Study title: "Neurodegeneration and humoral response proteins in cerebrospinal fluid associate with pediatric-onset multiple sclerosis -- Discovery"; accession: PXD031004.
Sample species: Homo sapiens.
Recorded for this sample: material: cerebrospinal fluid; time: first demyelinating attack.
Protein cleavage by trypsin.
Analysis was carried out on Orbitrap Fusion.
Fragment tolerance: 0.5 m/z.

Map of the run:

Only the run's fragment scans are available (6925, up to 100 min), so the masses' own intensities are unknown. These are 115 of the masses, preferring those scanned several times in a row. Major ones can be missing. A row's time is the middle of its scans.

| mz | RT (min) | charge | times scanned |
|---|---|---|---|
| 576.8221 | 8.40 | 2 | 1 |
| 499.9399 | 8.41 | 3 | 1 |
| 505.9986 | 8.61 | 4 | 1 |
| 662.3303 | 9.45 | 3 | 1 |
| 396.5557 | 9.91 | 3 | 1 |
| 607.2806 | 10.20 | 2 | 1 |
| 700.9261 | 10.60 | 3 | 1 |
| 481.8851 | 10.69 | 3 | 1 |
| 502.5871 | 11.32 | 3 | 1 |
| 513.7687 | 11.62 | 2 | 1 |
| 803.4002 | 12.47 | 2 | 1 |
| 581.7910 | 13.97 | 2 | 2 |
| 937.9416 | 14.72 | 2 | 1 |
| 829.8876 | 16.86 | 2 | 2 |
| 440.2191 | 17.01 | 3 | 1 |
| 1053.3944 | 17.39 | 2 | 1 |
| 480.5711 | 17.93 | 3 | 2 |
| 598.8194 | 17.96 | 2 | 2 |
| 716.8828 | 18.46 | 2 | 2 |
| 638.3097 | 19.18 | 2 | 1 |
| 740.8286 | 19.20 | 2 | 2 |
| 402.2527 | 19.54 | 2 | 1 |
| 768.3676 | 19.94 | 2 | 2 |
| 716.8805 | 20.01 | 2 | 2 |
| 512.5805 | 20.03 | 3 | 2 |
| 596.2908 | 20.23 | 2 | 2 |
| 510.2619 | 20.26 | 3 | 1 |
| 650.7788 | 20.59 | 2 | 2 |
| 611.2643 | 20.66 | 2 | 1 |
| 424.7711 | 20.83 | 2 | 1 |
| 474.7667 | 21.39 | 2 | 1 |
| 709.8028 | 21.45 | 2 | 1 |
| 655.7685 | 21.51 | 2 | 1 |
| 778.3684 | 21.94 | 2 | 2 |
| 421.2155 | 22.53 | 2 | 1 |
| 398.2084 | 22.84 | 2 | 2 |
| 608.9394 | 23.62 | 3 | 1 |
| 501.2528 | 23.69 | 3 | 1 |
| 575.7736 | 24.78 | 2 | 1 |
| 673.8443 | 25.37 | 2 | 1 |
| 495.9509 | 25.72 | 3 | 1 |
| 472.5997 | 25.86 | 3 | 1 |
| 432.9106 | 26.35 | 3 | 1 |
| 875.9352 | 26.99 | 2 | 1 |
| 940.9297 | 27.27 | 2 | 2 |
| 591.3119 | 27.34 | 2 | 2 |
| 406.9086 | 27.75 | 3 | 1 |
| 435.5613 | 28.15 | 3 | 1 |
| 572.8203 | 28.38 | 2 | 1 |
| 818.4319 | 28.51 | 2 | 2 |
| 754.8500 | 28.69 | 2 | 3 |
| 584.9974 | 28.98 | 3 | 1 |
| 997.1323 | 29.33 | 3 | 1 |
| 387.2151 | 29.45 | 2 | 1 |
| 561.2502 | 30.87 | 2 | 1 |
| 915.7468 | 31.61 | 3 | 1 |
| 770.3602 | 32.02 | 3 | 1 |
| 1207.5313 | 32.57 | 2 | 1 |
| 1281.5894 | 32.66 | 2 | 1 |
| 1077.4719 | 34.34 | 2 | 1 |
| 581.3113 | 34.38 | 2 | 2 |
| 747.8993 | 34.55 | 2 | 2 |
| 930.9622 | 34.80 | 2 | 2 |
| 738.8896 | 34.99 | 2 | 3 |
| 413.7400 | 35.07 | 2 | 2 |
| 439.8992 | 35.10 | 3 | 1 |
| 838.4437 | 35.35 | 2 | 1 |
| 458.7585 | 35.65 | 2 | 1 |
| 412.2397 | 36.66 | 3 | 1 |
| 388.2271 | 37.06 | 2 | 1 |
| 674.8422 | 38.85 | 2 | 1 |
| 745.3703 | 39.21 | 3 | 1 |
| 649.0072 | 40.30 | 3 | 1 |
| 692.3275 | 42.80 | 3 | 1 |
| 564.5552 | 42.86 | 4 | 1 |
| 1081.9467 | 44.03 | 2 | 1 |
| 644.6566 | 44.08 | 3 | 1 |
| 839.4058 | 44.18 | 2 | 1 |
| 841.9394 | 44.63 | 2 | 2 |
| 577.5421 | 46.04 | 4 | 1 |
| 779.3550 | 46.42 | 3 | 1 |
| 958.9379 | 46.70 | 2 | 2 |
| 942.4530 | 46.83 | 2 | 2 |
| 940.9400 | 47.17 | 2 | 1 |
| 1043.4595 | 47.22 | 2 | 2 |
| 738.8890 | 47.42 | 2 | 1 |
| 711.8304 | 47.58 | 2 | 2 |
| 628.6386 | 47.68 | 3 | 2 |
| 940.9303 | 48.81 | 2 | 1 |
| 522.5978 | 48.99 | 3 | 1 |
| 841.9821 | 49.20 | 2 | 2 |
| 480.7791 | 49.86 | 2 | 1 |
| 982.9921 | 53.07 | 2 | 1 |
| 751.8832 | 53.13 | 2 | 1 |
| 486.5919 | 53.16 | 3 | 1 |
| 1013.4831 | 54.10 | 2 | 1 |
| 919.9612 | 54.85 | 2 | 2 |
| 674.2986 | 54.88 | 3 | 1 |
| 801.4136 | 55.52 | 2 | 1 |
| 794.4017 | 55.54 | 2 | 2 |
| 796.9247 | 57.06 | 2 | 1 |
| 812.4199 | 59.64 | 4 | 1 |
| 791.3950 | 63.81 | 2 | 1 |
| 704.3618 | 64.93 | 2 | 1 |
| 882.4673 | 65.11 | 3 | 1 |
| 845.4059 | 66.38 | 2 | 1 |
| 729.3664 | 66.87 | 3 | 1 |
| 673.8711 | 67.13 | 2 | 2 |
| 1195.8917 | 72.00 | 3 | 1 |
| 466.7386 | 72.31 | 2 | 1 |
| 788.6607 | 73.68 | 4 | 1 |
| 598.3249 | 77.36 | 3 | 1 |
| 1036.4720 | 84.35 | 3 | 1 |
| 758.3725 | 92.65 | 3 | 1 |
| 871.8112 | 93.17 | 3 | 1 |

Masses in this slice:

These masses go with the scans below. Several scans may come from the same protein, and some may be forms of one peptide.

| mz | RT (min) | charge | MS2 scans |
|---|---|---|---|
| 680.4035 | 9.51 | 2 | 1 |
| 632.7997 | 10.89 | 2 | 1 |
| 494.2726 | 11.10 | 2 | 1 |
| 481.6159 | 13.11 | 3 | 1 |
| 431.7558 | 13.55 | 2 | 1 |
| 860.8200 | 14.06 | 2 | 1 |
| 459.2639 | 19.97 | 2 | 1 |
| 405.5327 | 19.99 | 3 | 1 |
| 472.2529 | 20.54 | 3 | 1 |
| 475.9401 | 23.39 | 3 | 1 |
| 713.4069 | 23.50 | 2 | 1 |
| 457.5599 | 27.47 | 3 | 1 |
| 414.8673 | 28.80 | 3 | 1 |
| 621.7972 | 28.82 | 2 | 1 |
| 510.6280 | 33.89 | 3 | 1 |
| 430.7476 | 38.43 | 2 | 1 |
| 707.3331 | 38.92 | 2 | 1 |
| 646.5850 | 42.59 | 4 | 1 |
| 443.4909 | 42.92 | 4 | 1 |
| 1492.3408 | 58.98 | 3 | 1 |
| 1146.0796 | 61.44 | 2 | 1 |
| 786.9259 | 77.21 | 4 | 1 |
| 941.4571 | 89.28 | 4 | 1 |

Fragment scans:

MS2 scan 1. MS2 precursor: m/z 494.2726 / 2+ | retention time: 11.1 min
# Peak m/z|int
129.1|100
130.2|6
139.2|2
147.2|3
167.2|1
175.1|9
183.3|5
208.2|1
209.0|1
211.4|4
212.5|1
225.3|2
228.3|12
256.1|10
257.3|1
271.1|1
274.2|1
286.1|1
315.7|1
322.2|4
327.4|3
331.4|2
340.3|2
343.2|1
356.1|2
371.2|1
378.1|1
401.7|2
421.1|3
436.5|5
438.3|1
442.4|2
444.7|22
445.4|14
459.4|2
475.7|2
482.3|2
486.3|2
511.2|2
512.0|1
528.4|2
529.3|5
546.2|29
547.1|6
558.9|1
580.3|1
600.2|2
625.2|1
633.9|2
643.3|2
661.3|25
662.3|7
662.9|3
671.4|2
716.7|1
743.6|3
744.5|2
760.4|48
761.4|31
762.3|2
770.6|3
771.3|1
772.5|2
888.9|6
Call: VKVDSHFR
Certainty: near certain
Protein: Alpha-2-macroglobulin (A2M, P01023) (or a close relative)
Annotated peaks: {"175.1": "y1", "322.2": "y2", "459.4": "y3", "546.2": "y4", "661.3": "y5", "760.4": "y6", "444.7": "y7++", "228.3": "b2", "327.4": "b3", "511.2": "b5-H2O", "547.1": "y4 isotope", "662.3": "y5 isotope"}

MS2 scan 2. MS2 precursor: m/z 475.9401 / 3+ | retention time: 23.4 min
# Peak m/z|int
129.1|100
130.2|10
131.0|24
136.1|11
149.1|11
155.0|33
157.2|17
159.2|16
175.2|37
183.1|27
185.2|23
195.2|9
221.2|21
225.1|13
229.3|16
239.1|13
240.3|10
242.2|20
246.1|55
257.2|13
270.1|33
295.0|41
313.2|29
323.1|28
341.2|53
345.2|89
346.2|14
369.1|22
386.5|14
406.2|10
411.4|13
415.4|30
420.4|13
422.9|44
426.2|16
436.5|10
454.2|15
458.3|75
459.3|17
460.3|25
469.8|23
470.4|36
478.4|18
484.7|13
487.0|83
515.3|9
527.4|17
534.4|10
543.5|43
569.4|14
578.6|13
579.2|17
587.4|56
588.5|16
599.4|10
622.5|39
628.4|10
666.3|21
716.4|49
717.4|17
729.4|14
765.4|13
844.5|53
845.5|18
Call: (-17.03)-QASAIKKEELVAR
Certainty: near certain
Protein: Secretogranin-1 (CHGB, P05060)
Annotated peaks: {"175.2": "y1", "246.1": "y2", "345.2": "y3", "458.3": "y4", "587.4": "y5", "716.4": "y6", "844.5": "y7", "422.9": "y7++", "487.0": "y8++", "543.5": "y9++", "622.5": "y11++", "415.4": "y11+++", "183.1": "b2", "270.1": "b3", "341.2": "b4", "454.2": "b5", "420.4": "b8++", "484.7": "b9++", "323.1": "b4-H2O", "411.4": "b8-H2O++", "155.0": "a2", "242.2": "a3", "313.2": "a4", "426.2": "a5", "459.3": "y4 isotope", "588.5": "y5 isotope", "717.4": "y6 isotope", "845.5": "y7 isotope"}

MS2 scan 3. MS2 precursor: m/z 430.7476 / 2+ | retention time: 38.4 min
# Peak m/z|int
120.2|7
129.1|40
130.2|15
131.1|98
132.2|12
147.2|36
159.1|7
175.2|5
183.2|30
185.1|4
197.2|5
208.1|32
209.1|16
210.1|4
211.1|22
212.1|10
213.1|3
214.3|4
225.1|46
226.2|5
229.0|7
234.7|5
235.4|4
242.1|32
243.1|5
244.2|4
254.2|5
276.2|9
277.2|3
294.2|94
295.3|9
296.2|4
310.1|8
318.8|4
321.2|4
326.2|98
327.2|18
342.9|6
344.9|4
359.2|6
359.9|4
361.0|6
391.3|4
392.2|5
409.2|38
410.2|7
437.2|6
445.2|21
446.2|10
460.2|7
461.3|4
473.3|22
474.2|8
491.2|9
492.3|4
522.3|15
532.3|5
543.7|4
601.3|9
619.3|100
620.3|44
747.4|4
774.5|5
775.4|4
Call: LQPLDFK
Certainty: near certain
Protein: Antithrombin-III (SERPINC1, P01008)
Annotated peaks: {"147.2": "y1", "294.2": "y2", "409.2": "y3", "522.3": "y4", "619.3": "y5", "310.1": "y5++", "747.4": "y6", "242.1": "b2", "129.1": "y1-H2O", "276.2": "y2-H2O", "391.3": "y3-H2O", "392.2": "y3-NH3", "601.3": "y5-H2O", "225.1": "b2-NH3", "321.2": "b3-H2O", "410.2": "y3 isotope", "620.3": "y5 isotope"}

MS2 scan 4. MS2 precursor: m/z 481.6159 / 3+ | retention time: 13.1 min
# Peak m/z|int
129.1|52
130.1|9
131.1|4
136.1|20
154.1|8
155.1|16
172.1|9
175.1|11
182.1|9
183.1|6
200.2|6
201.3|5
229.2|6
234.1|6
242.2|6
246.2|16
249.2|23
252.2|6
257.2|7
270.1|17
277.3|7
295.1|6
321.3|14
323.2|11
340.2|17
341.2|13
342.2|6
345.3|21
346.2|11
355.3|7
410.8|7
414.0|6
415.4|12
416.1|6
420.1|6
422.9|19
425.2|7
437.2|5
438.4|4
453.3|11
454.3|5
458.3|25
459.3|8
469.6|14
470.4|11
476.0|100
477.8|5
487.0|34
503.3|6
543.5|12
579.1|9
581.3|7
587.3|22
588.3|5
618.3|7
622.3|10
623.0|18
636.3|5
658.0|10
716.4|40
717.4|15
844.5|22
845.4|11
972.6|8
Against scan 2, the neutral mass is about 17.03 Da heavier. Shared peaks include that scan's y5, y6, y7, y7++, y8++, y9++, y11++ and y11+++. Shifted by that mass: that scan's b2 to 200.2.
Call: QASAIKKEELVAR
Certainty: near certain
Protein: Secretogranin-1 (CHGB, P05060)
Annotated peaks: {"175.1": "y1", "246.2": "y2", "345.3": "y3", "458.3": "y4", "587.3": "y5", "716.4": "y6", "844.5": "y7", "422.9": "y7++", "972.6": "y8", "487.0": "y8++", "543.5": "y9++", "579.1": "y10++", "622.3": "y11++", "415.4": "y11+++", "658.0": "y12++", "200.2": "b2", "229.2": "y2-NH3", "477.8": "y8-H2O++", "182.1": "b2-H2O", "270.1": "b3-NH3", "340.2": "b4-H2O", "453.3": "b5-H2O", "355.3": "b7-H2O++", "172.1": "a2", "476.0": "precursor-H2O+++", "459.3": "y4 isotope", "588.3": "y5 isotope", "717.4": "y6 isotope", "845.4": "y7 isotope"}

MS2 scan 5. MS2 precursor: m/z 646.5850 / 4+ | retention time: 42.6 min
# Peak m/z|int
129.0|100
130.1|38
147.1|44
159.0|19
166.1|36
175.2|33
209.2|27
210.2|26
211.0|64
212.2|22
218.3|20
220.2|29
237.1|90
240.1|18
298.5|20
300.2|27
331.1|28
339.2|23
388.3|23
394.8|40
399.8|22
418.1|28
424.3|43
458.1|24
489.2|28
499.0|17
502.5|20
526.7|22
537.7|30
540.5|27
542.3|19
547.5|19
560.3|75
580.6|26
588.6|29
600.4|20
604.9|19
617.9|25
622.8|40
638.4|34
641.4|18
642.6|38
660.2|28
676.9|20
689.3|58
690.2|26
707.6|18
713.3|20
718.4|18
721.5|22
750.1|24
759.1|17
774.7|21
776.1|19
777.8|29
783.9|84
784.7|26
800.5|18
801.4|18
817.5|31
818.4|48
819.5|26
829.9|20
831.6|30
Call: KAVIQHFQEKVESLEQEAANER
Certainty: near certain
Protein: Amyloid-beta precursor protein (APP, P05067)
Annotated peaks: {"175.2": "y1", "418.1": "y3", "489.2": "y4", "560.3": "y5", "689.3": "y6", "817.5": "y7", "638.4": "y11++", "339.2": "b6++", "690.2": "y6 isotope"}

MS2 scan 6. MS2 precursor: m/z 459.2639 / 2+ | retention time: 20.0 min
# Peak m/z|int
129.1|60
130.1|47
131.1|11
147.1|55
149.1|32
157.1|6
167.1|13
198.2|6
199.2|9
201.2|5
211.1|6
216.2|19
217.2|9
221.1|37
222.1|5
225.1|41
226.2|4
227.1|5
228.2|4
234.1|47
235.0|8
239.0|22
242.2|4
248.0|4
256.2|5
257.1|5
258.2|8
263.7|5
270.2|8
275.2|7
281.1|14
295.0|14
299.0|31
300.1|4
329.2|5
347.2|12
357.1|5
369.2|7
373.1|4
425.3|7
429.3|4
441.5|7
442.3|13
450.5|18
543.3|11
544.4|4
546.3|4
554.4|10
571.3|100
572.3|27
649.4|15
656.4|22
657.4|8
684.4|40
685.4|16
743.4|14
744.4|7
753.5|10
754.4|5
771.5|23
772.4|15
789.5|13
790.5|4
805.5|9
Call: unassigned

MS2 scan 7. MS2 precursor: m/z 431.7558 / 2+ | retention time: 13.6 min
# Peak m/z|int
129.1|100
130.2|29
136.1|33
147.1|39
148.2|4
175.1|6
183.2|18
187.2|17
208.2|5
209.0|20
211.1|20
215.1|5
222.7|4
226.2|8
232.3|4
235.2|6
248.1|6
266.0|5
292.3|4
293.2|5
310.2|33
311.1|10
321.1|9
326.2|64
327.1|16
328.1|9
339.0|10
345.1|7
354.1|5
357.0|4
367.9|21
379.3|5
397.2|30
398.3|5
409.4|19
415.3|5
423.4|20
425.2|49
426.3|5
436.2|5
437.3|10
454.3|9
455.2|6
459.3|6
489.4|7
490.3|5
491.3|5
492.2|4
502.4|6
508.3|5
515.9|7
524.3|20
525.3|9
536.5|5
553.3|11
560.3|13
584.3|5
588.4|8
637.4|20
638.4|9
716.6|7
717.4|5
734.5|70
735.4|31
Call: KPLDVYK
Certainty: near certain
Protein: Autotaxin (ENPP2, Q13822)
Annotated peaks: {"147.1": "y1", "310.2": "y2", "409.4": "y3", "524.3": "y4", "637.4": "y5", "734.5": "y6", "367.9": "y6++", "226.2": "b2", "454.3": "b4", "553.3": "b5", "129.1": "y1-H2O", "293.2": "y2-NH3", "208.2": "b2-H2O", "321.1": "b3-H2O", "436.2": "b4-H2O", "437.3": "b4-NH3", "136.1": "Imm-Y", "525.3": "y4 isotope", "638.4": "y5 isotope", "735.4": "y6 isotope"}

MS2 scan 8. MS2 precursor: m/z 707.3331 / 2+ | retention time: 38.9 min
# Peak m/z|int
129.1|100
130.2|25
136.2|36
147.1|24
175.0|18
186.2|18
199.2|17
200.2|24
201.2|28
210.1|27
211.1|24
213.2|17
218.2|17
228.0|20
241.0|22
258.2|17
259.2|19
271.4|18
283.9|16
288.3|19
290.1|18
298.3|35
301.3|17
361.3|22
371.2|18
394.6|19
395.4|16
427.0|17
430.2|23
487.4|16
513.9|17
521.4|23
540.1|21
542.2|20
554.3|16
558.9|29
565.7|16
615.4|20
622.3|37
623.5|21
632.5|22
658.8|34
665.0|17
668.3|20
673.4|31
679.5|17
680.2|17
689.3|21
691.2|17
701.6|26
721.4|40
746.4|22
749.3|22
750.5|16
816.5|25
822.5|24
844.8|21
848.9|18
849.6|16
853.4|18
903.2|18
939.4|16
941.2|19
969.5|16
Call: EGEEFTVTC(+57.02)TIK
Certainty: very likely
Protein: Mast/stem cell growth factor receptor Kit (KIT, P10721)
Annotated peaks: {"147.1": "y1", "521.4": "y4", "622.3": "y5", "721.4": "y6", "822.5": "y7", "969.5": "y8", "129.1": "y1-H2O", "361.3": "y3 or y6++"}

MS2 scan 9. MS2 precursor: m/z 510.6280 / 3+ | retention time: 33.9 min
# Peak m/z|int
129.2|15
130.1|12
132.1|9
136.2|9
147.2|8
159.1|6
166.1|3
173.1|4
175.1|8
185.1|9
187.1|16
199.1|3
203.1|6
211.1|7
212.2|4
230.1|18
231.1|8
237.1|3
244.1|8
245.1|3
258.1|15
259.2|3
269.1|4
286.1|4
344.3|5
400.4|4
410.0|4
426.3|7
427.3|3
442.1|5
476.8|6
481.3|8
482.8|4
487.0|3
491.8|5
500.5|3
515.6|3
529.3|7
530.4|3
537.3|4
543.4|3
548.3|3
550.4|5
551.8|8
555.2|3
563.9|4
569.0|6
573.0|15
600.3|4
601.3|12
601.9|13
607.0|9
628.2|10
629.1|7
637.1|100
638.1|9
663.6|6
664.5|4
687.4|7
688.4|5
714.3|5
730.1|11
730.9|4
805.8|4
Call: unassigned

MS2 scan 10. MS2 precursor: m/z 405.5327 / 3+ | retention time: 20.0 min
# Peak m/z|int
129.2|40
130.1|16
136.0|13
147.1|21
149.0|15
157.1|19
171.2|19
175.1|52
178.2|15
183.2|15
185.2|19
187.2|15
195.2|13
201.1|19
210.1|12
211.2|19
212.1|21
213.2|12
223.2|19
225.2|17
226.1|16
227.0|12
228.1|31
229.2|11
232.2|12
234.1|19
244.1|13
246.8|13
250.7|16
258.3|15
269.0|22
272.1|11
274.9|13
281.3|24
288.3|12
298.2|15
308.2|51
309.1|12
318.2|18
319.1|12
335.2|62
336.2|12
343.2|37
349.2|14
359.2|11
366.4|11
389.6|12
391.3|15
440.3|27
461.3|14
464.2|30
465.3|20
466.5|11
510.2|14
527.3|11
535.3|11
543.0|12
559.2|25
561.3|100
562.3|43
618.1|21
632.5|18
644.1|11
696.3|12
Call: SSAPPITPEC(+57.02)R
Certainty: near certain
Protein: Secretogranin-1 (CHGB, P05060)
Annotated peaks: {"335.2": "y2", "464.2": "y3", "561.3": "y4", "343.2": "b4", "440.3": "b5", "318.2": "y2-NH3", "228.1": "b3-H2O", "147.1": "a2", "175.1": "y1 or b2", "562.3": "y4 isotope"}

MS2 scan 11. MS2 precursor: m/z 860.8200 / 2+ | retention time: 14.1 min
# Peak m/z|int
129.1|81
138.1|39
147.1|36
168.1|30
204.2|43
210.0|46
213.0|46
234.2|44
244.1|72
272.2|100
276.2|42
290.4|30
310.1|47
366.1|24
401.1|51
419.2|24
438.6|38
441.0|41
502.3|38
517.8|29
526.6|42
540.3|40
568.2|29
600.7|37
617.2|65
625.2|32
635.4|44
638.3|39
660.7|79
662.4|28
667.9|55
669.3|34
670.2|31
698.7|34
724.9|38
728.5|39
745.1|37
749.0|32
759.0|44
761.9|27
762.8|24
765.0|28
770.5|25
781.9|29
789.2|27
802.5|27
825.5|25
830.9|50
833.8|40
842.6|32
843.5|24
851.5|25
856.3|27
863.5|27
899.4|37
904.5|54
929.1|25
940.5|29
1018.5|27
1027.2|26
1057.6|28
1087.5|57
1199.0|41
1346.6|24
Call: EC(+57.02)ETDQEC(+57.02)ETYEK
Certainty: near certain
Protein: WAP, Kazal, immunoglobulin, Kunitz and NTR domain-containing protein 2 (WFIKKN2, Q8TEU8)
Annotated peaks: {"147.1": "y1", "276.2": "y2", "540.3": "y4", "669.3": "y5", "419.2": "b3", "635.4": "b5", "129.1": "y1-H2O", "940.5": "y7-H2O", "401.1": "b3-H2O", "617.2": "b5-H2O"}

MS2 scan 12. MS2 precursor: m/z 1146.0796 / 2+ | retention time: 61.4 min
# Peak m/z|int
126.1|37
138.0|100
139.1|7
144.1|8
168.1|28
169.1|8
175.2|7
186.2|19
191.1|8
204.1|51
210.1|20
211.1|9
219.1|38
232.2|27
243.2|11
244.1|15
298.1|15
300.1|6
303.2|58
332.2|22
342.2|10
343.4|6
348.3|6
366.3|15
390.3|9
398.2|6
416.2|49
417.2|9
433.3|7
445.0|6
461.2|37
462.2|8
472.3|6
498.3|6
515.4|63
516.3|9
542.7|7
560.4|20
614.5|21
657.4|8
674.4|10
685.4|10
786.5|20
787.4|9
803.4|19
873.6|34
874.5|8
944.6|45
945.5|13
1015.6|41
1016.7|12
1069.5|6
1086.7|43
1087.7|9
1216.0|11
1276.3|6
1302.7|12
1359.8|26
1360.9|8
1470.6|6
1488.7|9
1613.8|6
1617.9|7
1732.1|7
Call: AFLEVNEEGSEAAASTAVVIAGR
Certainty: near certain
Protein: Antithrombin-III (SERPINC1, P01008)
Annotated peaks: {"175.2": "y1", "232.2": "y2", "303.2": "y3", "416.2": "y4", "515.4": "y5", "614.5": "y6", "685.4": "y7", "873.6": "y9", "944.6": "y10", "1015.6": "y11", "1086.7": "y12", "1302.7": "y14", "1359.8": "y15", "1617.9": "y17", "219.1": "b2", "332.2": "b3", "461.2": "b4", "560.4": "b5", "674.4": "b6", "803.4": "b7", "398.2": "y4-H2O", "498.3": "y5-NH3", "1069.5": "y12-NH3", "657.4": "b6-NH3", "191.1": "a2", "433.3": "a4", "786.5": "b7-NH3 or y8", "1488.7": "y16 or b15-NH3", "417.2": "y4 isotope", "462.2": "b4 isotope", "516.3": "y5 isotope", "874.5": "y9 isotope", "945.5": "y10 isotope", "1016.7": "y11 isotope", "1087.7": "y12 isotope", "1360.9": "y15 isotope"}

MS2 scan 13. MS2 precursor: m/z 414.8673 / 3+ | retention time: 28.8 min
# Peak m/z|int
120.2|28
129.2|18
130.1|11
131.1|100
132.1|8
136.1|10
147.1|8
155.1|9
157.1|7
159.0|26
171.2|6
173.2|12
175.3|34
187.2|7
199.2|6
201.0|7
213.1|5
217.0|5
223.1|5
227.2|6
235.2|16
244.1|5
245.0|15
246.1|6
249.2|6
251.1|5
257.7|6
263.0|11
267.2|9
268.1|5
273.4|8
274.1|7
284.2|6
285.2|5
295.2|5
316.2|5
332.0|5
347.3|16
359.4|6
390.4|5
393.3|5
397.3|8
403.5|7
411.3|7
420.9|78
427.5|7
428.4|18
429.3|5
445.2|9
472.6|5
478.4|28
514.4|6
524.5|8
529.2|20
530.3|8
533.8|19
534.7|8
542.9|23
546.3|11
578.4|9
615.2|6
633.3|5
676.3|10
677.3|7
Call: SAEDFFTGGRR
Certainty: near certain
Protein: Sodium/iodide cotransporter (SLC5A5, Q92911)
Annotated peaks: {"175.3": "y1", "445.2": "y4", "546.3": "y5", "347.3": "y6++", "420.9": "y7++", "478.4": "y8++", "542.9": "y9++", "578.4": "y10++", "159.0": "b2", "428.4": "b8++", "131.1": "a2", "120.2": "Imm-F"}

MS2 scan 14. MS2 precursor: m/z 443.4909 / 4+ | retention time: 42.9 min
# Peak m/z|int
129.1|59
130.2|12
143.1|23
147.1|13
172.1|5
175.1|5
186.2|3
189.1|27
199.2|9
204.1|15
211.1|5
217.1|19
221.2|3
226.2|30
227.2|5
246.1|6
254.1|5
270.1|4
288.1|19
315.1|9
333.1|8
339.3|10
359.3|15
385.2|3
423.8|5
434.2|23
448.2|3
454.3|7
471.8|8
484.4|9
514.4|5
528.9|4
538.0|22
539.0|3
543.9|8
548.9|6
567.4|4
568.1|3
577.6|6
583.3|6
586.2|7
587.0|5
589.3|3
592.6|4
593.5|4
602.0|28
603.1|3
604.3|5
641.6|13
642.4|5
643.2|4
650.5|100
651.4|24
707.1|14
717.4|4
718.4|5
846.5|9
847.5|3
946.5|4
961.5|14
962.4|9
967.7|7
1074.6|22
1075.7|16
Call: AACLLPKLDELRDEGK
Certainty: near certain
Protein: Albumin (ALB, P02768)
Annotated peaks: {"147.1": "y1", "204.1": "y2", "333.1": "y3", "448.2": "y4", "604.3": "y5", "717.4": "y6", "846.5": "y7", "423.8": "y7++", "961.5": "y8", "1074.6": "y9", "538.0": "y9++", "602.0": "y10++", "650.5": "y11++", "434.2": "y11+++", "707.1": "y12++", "543.9": "y14+++", "143.1": "b2", "246.1": "b3", "129.1": "y1-H2O", "186.2": "y2-H2O", "641.6": "y11-H2O++", "359.3": "b4 or y6++", "847.5": "y7 isotope", "962.4": "y8 isotope", "1075.7": "y9 isotope"}

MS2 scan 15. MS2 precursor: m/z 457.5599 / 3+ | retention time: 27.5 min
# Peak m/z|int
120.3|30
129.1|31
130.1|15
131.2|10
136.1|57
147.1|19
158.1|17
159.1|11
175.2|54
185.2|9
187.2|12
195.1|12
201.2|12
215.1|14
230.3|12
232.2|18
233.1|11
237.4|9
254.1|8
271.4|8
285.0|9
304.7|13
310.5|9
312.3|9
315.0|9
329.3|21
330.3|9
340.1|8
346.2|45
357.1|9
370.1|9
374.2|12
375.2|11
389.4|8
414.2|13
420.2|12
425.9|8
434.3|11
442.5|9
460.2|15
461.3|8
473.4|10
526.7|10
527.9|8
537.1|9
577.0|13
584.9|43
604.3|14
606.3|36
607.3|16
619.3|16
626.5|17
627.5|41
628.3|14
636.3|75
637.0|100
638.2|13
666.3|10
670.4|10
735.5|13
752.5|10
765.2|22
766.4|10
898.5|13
Call: VCNRYEFLNGR
Certainty: near certain
Protein: Plasminogen (PLG, P00747)
Annotated peaks: {"175.2": "y1", "232.2": "y2", "346.2": "y3", "230.3": "y4++", "606.3": "y5", "898.5": "y7", "527.9": "y8++", "584.9": "y9++", "158.1": "y1-NH3", "215.1": "y2-NH3", "627.5": "y10-H2O++", "636.3": "b5 or y10++", "120.3": "Imm-F", "136.1": "Imm-Y", "607.3": "y5 isotope"}

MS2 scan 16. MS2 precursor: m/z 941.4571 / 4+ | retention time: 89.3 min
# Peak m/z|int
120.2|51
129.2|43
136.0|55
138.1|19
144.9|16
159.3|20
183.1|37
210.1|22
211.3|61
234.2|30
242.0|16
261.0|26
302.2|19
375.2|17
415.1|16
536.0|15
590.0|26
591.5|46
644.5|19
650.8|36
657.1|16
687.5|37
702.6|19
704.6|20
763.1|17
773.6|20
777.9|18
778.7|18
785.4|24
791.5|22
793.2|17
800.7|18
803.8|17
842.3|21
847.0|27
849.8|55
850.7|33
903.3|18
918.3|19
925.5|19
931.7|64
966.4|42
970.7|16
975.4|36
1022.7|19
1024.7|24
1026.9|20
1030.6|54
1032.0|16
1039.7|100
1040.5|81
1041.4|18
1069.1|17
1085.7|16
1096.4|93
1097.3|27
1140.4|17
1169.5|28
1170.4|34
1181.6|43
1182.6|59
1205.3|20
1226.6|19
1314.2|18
Call: TRYDILYHTDFESGYSEIFLMPLWTSYTVSK
Certainty: near certain
Protein: Autotaxin (ENPP2, Q13822)
Annotated peaks: {"234.2": "y2", "785.4": "y7", "1181.6": "y10", "591.5": "y10++", "657.1": "y11++", "211.3": "b3++", "925.5": "b7", "777.9": "b12++", "849.8": "b14++", "975.4": "b16++", "1039.7": "b17++", "1096.4": "b18++", "129.2": "y1-H2O", "1030.6": "b17-H2O++", "931.7": "b15++ or b23+++", "120.2": "Imm-F", "136.0": "Imm-Y", "159.3": "Imm-W"}

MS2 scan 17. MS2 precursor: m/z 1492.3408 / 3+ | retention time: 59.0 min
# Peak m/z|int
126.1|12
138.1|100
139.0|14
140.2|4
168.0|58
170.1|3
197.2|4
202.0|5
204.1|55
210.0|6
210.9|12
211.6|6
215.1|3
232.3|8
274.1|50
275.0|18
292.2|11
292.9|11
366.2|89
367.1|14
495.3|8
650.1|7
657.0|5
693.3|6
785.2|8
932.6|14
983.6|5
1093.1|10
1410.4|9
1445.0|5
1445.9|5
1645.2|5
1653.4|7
Call: TYTVGC(+57.02)EEC(+57.02)TVFPC(+57.02)LSIPC(+57.02)KLQSGTHC(+57.02)LWTDQLLQGSE
Certainty: toss-up
Protein: Metalloproteinase inhibitor 1 (TIMP1, P01033), if the peptide is right
Annotated peaks: {"292.2": "y3", "366.2": "b3", "1445.0": "b25++", "274.1": "y3-H2O", "367.1": "b3 isotope"}

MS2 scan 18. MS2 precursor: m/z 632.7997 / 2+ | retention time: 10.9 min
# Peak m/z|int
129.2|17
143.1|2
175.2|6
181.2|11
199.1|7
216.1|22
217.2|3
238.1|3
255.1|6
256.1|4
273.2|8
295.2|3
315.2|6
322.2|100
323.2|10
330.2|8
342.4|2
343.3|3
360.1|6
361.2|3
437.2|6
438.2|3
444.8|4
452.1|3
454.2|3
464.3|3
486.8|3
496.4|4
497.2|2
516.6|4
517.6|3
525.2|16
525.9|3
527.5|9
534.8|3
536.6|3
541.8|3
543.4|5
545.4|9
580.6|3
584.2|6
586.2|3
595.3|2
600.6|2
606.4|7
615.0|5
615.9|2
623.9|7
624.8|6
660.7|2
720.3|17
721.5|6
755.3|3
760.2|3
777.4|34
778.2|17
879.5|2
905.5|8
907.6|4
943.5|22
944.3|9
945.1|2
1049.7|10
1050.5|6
Call: SQGSKGPGEDFR
Certainty: near certain
Protein: Prostaglandin-H2 D-isomerase (PTGDS, P41222)
Annotated peaks: {"175.2": "y1", "322.2": "y2", "437.2": "y3", "720.3": "y6", "777.4": "y7", "905.5": "y8", "1049.7": "y10", "525.2": "y10++", "216.1": "b2", "273.2": "b3", "360.1": "b4", "545.4": "b6", "943.5": "b10", "199.1": "b2-NH3", "255.1": "b3-H2O", "343.3": "b4-NH3", "721.5": "y6 isotope", "778.2": "y7 isotope", "944.3": "b10 isotope", "1050.5": "y10 isotope"}

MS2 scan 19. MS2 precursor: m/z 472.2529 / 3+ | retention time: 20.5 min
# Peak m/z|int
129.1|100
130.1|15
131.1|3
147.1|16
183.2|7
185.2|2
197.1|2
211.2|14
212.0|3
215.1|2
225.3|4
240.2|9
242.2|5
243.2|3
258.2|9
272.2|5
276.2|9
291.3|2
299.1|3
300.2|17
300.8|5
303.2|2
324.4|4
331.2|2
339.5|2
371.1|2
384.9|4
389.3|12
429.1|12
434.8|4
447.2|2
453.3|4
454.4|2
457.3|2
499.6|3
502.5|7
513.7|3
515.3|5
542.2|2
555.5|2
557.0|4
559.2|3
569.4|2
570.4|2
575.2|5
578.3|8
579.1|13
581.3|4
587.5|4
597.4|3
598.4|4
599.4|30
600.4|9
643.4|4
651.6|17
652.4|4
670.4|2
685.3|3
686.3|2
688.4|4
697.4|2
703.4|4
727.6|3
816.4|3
Call: EKLNMVTLHSDK
Certainty: toss-up
Protein: Adenylate cyclase type 10 (ADCY10, Q96PN6), if the peptide is right
Annotated peaks: {"147.1": "y1", "599.4": "y5", "258.2": "b2", "816.4": "b7", "129.1": "y1-H2O", "240.2": "b2-H2O", "598.4": "b5-H2O", "600.4": "y5 isotope"}

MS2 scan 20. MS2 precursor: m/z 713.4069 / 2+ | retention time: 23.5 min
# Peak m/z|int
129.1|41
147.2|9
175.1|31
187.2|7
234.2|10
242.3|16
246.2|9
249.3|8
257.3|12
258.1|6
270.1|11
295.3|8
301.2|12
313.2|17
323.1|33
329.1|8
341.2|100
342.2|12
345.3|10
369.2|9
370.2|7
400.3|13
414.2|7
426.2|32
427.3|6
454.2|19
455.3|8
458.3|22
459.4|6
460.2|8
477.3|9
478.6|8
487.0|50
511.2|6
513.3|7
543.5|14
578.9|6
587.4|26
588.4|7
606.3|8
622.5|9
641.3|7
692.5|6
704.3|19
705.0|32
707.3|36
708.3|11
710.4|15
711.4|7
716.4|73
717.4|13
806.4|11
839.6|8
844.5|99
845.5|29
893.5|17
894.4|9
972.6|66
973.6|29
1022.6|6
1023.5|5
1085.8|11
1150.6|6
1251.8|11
Same neutral mass as scan 2, at another charge and at about the same time. Recurring here: that scan's y3, y4, y5, y6, y7, y8++, y9++ and y11++.
Call: (-17.03)-QASAIKKEELVAR
Certainty: near certain
Protein: Secretogranin-1 (CHGB, P05060)
Annotated peaks: {"175.1": "y1", "246.2": "y2", "345.3": "y3", "458.3": "y4", "587.4": "y5", "716.4": "y6", "844.5": "y7", "972.6": "y8", "487.0": "y8++", "1085.8": "y9", "543.5": "y9++", "578.9": "y10++", "622.5": "y11++", "270.1": "b3", "341.2": "b4", "454.2": "b5", "710.4": "b7", "839.6": "b8", "1251.8": "b12", "323.1": "b4-H2O", "692.5": "b7-H2O", "242.3": "a3", "313.2": "a4", "426.2": "a5", "704.3": "precursor-H2O++", "455.3": "b5 isotope", "459.4": "y4 isotope", "588.4": "y5 isotope", "711.4": "b7 isotope", "717.4": "y6 isotope", "845.5": "y7 isotope", "973.6": "y8 isotope"}

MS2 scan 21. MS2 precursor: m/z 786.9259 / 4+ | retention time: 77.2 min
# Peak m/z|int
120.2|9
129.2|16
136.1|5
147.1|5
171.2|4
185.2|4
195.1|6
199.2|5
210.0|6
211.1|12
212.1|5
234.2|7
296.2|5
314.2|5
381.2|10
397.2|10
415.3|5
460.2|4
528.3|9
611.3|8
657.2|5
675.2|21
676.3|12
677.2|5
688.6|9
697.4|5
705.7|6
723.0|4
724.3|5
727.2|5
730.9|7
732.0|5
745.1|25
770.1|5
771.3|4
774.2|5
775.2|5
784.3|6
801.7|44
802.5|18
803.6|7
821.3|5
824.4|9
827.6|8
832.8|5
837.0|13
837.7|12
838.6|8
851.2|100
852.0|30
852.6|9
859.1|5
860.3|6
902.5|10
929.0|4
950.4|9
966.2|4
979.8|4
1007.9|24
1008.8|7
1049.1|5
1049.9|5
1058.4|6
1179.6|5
Call: TIVRFNRPFLMIIVPTDTQNIFFM(+15.99)SK
Certainty: near certain
Protein: Alpha-1-antichymotrypsin (SERPINA3, P01011)
Annotated peaks: {"147.1": "y1", "234.2": "y2", "381.2": "y3", "528.3": "y4", "675.2": "y5", "902.5": "y7", "723.0": "y12++", "314.2": "b3", "688.6": "b11++", "745.1": "b12++", "801.7": "b13++", "851.2": "b14++", "950.4": "b16++", "1058.4": "b18++", "824.4": "b21+++", "129.2": "y1-H2O", "657.2": "y5-H2O", "771.3": "y6-NH3", "296.2": "b3-H2O", "1007.9": "b17++ or y17++", "120.2": "Imm-F", "676.3": "y5 isotope"}

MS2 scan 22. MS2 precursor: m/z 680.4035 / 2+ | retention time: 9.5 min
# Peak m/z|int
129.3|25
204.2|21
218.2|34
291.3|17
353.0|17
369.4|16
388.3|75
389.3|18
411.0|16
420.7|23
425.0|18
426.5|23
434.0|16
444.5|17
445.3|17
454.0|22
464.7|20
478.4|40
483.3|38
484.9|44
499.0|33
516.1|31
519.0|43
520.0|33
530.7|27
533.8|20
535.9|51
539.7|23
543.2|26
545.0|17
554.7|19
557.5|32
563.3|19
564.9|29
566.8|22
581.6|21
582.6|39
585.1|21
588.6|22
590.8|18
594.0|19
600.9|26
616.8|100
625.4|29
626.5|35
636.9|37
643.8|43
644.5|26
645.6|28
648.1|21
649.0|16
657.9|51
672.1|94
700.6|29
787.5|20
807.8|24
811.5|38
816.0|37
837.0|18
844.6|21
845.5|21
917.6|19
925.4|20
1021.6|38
Against scan 7, this peptide measures about 497.30 Da heavier. Shifted by that mass, divided by the ion's charge: that scan's y1 to 644.5 (y6 here), y4 to 1021.6 (y9 here), y6++ to 616.8 (y11++ here).
Call: KPLDVYKKPSGK
Certainty: near certain
Protein: Autotaxin (ENPP2, Q13822)
Annotated peaks: {"204.2": "y2", "291.3": "y3", "388.3": "y4", "516.1": "y5", "644.5": "y6", "1021.6": "y9", "616.8": "y11++", "844.6": "b7", "454.0": "y8++ or b4", "389.3": "y4 isotope"}

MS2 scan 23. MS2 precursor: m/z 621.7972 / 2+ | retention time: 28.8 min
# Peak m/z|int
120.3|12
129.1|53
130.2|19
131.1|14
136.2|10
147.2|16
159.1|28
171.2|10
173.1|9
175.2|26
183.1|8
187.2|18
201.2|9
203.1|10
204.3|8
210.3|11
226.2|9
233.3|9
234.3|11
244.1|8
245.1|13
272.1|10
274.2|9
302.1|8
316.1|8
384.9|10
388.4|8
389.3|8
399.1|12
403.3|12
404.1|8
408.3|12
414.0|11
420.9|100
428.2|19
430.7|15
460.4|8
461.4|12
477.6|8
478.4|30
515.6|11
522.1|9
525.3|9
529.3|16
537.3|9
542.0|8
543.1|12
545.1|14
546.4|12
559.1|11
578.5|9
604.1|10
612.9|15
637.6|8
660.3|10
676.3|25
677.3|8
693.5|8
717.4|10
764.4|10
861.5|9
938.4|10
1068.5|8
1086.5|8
The same neutral mass as scan 13, at another charge and at about the same time. The peaks in common include that scan's b2, y1, y5, y7++, y8++, y9++ and y10++.
Call: SAEDFFTGGRR
Certainty: near certain
Protein: Sodium/iodide cotransporter (SLC5A5, Q92911)
Annotated peaks: {"175.2": "y1", "388.4": "y3", "546.4": "y5", "693.5": "y6", "420.9": "y7++", "478.4": "y8++", "543.1": "y9++", "578.5": "y10++", "159.1": "b2", "403.3": "b4", "1068.5": "b10", "529.3": "y5-NH3", "612.9": "precursor-H2O++", "120.3": "Imm-F"}

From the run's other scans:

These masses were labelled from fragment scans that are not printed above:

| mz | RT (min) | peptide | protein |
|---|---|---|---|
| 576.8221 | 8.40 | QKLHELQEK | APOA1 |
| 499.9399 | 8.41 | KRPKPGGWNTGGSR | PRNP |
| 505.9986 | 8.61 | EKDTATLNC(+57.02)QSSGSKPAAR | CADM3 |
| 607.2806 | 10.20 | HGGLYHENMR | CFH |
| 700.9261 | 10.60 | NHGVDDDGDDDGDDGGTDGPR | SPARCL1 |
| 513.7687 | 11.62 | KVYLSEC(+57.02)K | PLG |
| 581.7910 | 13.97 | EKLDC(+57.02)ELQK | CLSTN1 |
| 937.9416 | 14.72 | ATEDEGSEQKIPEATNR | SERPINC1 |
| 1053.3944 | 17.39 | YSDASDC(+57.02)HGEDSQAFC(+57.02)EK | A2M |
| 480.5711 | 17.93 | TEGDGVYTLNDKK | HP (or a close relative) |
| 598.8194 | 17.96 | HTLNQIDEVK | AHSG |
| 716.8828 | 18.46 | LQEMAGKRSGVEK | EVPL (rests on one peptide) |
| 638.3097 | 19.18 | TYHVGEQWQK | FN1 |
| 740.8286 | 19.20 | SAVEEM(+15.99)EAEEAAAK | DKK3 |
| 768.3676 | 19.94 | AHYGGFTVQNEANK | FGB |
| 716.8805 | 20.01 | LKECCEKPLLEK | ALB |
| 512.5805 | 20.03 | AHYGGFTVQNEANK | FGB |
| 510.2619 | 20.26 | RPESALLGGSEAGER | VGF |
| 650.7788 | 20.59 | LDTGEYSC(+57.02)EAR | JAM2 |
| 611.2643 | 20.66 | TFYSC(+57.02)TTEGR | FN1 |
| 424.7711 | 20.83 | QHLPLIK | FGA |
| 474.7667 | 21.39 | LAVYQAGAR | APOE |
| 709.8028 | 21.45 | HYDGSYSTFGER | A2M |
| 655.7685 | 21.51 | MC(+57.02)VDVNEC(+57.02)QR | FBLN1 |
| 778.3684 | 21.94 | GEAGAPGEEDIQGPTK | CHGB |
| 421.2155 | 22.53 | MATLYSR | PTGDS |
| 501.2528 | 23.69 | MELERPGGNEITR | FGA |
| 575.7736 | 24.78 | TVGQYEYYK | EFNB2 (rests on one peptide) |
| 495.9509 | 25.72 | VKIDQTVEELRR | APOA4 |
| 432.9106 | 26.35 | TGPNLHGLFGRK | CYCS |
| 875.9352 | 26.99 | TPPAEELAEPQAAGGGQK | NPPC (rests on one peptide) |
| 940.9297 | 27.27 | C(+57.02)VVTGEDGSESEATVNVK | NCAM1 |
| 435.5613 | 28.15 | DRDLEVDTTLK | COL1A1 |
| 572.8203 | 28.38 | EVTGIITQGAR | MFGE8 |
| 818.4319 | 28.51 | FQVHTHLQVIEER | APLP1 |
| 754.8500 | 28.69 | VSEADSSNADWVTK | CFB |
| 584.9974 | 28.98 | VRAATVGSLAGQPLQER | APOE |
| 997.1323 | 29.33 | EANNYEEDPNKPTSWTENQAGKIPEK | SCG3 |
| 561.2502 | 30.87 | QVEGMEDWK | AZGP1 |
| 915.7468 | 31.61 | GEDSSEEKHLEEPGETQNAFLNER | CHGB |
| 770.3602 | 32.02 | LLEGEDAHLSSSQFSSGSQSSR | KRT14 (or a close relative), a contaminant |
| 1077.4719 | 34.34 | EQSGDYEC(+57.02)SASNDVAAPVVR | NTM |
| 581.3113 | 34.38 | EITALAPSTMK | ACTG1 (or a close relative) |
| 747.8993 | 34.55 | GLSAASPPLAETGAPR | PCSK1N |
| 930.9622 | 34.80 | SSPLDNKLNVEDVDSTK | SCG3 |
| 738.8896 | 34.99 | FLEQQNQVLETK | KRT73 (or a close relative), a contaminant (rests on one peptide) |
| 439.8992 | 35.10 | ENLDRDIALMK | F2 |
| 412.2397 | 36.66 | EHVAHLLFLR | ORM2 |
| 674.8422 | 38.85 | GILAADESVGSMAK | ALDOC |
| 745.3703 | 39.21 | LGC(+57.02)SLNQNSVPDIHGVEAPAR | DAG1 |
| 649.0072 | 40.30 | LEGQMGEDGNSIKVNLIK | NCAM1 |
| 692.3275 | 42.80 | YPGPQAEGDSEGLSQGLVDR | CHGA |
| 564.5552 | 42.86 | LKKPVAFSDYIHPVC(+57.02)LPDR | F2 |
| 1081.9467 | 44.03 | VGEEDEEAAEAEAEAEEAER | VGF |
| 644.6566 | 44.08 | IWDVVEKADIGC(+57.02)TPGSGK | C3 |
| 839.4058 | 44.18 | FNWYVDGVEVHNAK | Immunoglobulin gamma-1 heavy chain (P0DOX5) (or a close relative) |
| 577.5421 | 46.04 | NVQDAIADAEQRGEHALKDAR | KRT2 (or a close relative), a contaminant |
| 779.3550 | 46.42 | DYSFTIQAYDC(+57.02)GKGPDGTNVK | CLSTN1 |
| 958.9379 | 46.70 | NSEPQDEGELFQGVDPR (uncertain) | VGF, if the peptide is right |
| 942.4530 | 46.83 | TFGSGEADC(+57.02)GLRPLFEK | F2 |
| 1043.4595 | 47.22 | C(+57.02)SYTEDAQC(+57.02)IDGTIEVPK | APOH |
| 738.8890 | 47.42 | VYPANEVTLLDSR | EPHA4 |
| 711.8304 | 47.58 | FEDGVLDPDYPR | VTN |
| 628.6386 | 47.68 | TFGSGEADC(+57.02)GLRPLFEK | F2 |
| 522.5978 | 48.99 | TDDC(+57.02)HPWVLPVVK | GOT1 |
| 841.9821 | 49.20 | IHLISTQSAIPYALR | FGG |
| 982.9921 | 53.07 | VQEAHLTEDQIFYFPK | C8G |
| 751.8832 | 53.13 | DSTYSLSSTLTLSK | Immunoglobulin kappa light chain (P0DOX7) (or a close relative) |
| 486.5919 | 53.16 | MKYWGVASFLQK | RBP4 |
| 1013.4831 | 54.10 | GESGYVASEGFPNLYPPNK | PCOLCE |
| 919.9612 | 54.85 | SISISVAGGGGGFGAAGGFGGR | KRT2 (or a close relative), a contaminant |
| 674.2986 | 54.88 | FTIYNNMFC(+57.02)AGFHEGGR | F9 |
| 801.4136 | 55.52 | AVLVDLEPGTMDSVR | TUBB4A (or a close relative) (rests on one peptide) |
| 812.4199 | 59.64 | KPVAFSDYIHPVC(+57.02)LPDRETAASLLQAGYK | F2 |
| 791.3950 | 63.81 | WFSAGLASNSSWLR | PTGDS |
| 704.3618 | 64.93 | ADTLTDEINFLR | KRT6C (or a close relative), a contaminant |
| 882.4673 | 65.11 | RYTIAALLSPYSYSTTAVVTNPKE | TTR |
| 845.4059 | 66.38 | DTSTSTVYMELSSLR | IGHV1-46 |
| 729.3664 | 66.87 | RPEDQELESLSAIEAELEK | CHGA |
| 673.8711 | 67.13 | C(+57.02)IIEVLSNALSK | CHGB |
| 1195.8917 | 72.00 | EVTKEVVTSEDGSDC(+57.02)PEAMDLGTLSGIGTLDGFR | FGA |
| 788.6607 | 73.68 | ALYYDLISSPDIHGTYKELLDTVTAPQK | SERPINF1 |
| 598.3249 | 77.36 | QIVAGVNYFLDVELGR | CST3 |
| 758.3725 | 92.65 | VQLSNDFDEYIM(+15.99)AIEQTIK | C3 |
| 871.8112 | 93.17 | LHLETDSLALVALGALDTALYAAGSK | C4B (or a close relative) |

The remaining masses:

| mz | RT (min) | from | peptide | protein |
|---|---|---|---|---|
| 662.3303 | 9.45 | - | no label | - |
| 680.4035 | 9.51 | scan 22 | KPLDVYKKPSGK | ENPP2 |
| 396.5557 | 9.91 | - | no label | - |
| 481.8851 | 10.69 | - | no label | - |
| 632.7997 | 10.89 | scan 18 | SQGSKGPGEDFR | PTGDS |
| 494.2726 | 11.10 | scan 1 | VKVDSHFR | A2M (or a close relative) |
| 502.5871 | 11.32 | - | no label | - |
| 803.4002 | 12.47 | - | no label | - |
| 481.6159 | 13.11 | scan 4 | QASAIKKEELVAR | CHGB |
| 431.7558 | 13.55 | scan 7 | KPLDVYK | ENPP2 |
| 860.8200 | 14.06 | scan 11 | EC(+57.02)ETDQEC(+57.02)ETYEK | WFIKKN2 |
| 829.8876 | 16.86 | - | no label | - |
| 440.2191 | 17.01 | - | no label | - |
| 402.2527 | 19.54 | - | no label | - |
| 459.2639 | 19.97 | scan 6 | no label | - |
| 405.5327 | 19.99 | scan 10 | SSAPPITPEC(+57.02)R | CHGB |
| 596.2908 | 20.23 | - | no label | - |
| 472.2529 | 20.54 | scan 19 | EKLNMVTLHSDK (only a guess) | ADCY10, if the peptide is right |
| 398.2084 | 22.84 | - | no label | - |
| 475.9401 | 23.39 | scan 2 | (-17.03)-QASAIKKEELVAR | CHGB |
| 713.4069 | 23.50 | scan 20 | (-17.03)-QASAIKKEELVAR | CHGB |
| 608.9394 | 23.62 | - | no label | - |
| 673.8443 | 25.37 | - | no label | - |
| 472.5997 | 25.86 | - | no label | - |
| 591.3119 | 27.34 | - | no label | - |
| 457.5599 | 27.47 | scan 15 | VCNRYEFLNGR | PLG |
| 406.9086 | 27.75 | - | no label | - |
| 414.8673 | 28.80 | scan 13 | SAEDFFTGGRR | SLC5A5 |
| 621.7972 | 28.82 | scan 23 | SAEDFFTGGRR | SLC5A5 |
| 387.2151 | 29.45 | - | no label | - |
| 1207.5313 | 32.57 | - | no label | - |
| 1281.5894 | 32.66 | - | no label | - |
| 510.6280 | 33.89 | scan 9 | no label | - |
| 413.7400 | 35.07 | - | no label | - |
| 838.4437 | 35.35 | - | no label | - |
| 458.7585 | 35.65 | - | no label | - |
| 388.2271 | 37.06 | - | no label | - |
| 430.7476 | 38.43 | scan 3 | LQPLDFK | SERPINC1 |
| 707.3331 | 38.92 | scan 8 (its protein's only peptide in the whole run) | EGEEFTVTC(+57.02)TIK | KIT (rests on one peptide) |
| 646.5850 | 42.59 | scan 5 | KAVIQHFQEKVESLEQEAANER | APP |
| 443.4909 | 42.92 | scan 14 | AACLLPKLDELRDEGK | ALB |
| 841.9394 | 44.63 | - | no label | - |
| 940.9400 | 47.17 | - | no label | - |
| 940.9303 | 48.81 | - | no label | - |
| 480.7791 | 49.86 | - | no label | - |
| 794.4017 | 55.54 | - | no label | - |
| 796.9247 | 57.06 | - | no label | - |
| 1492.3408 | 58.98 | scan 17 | TYTVGC(+57.02)EEC(+57.02)TVFPC(+57.02)LSIPC(+57.02)KLQSGTHC(+57.02)LWTDQLLQGSE (uncertain) | TIMP1, if the peptide is right |
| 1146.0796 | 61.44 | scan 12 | AFLEVNEEGSEAAASTAVVIAGR | SERPINC1 |
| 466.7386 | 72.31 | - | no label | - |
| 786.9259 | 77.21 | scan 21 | TIVRFNRPFLMIIVPTDTQNIFFM(+15.99)SK | SERPINA3 |
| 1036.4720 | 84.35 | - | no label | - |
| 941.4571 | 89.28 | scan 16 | TRYDILYHTDFESGYSEIFLMPLWTSYTVSK | ENPP2 |

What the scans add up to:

- Scans 2, 4, 10 and 20: 2 peptides of Secretogranin-1 (CHGB, P05060). These scans cover residues 48-58 and 204-216 of its 677 residues.
- Scans 3 and 12: 2 peptides of Antithrombin-III (SERPINC1, P01008). These scans cover residues 202-208 and 403-425 of its 464 residues.
- Scans 7, 16 and 22: 3 peptides of Autotaxin (ENPP2, Q13822). These scans cover residues 457-468 and 608-638 of its 863 residues.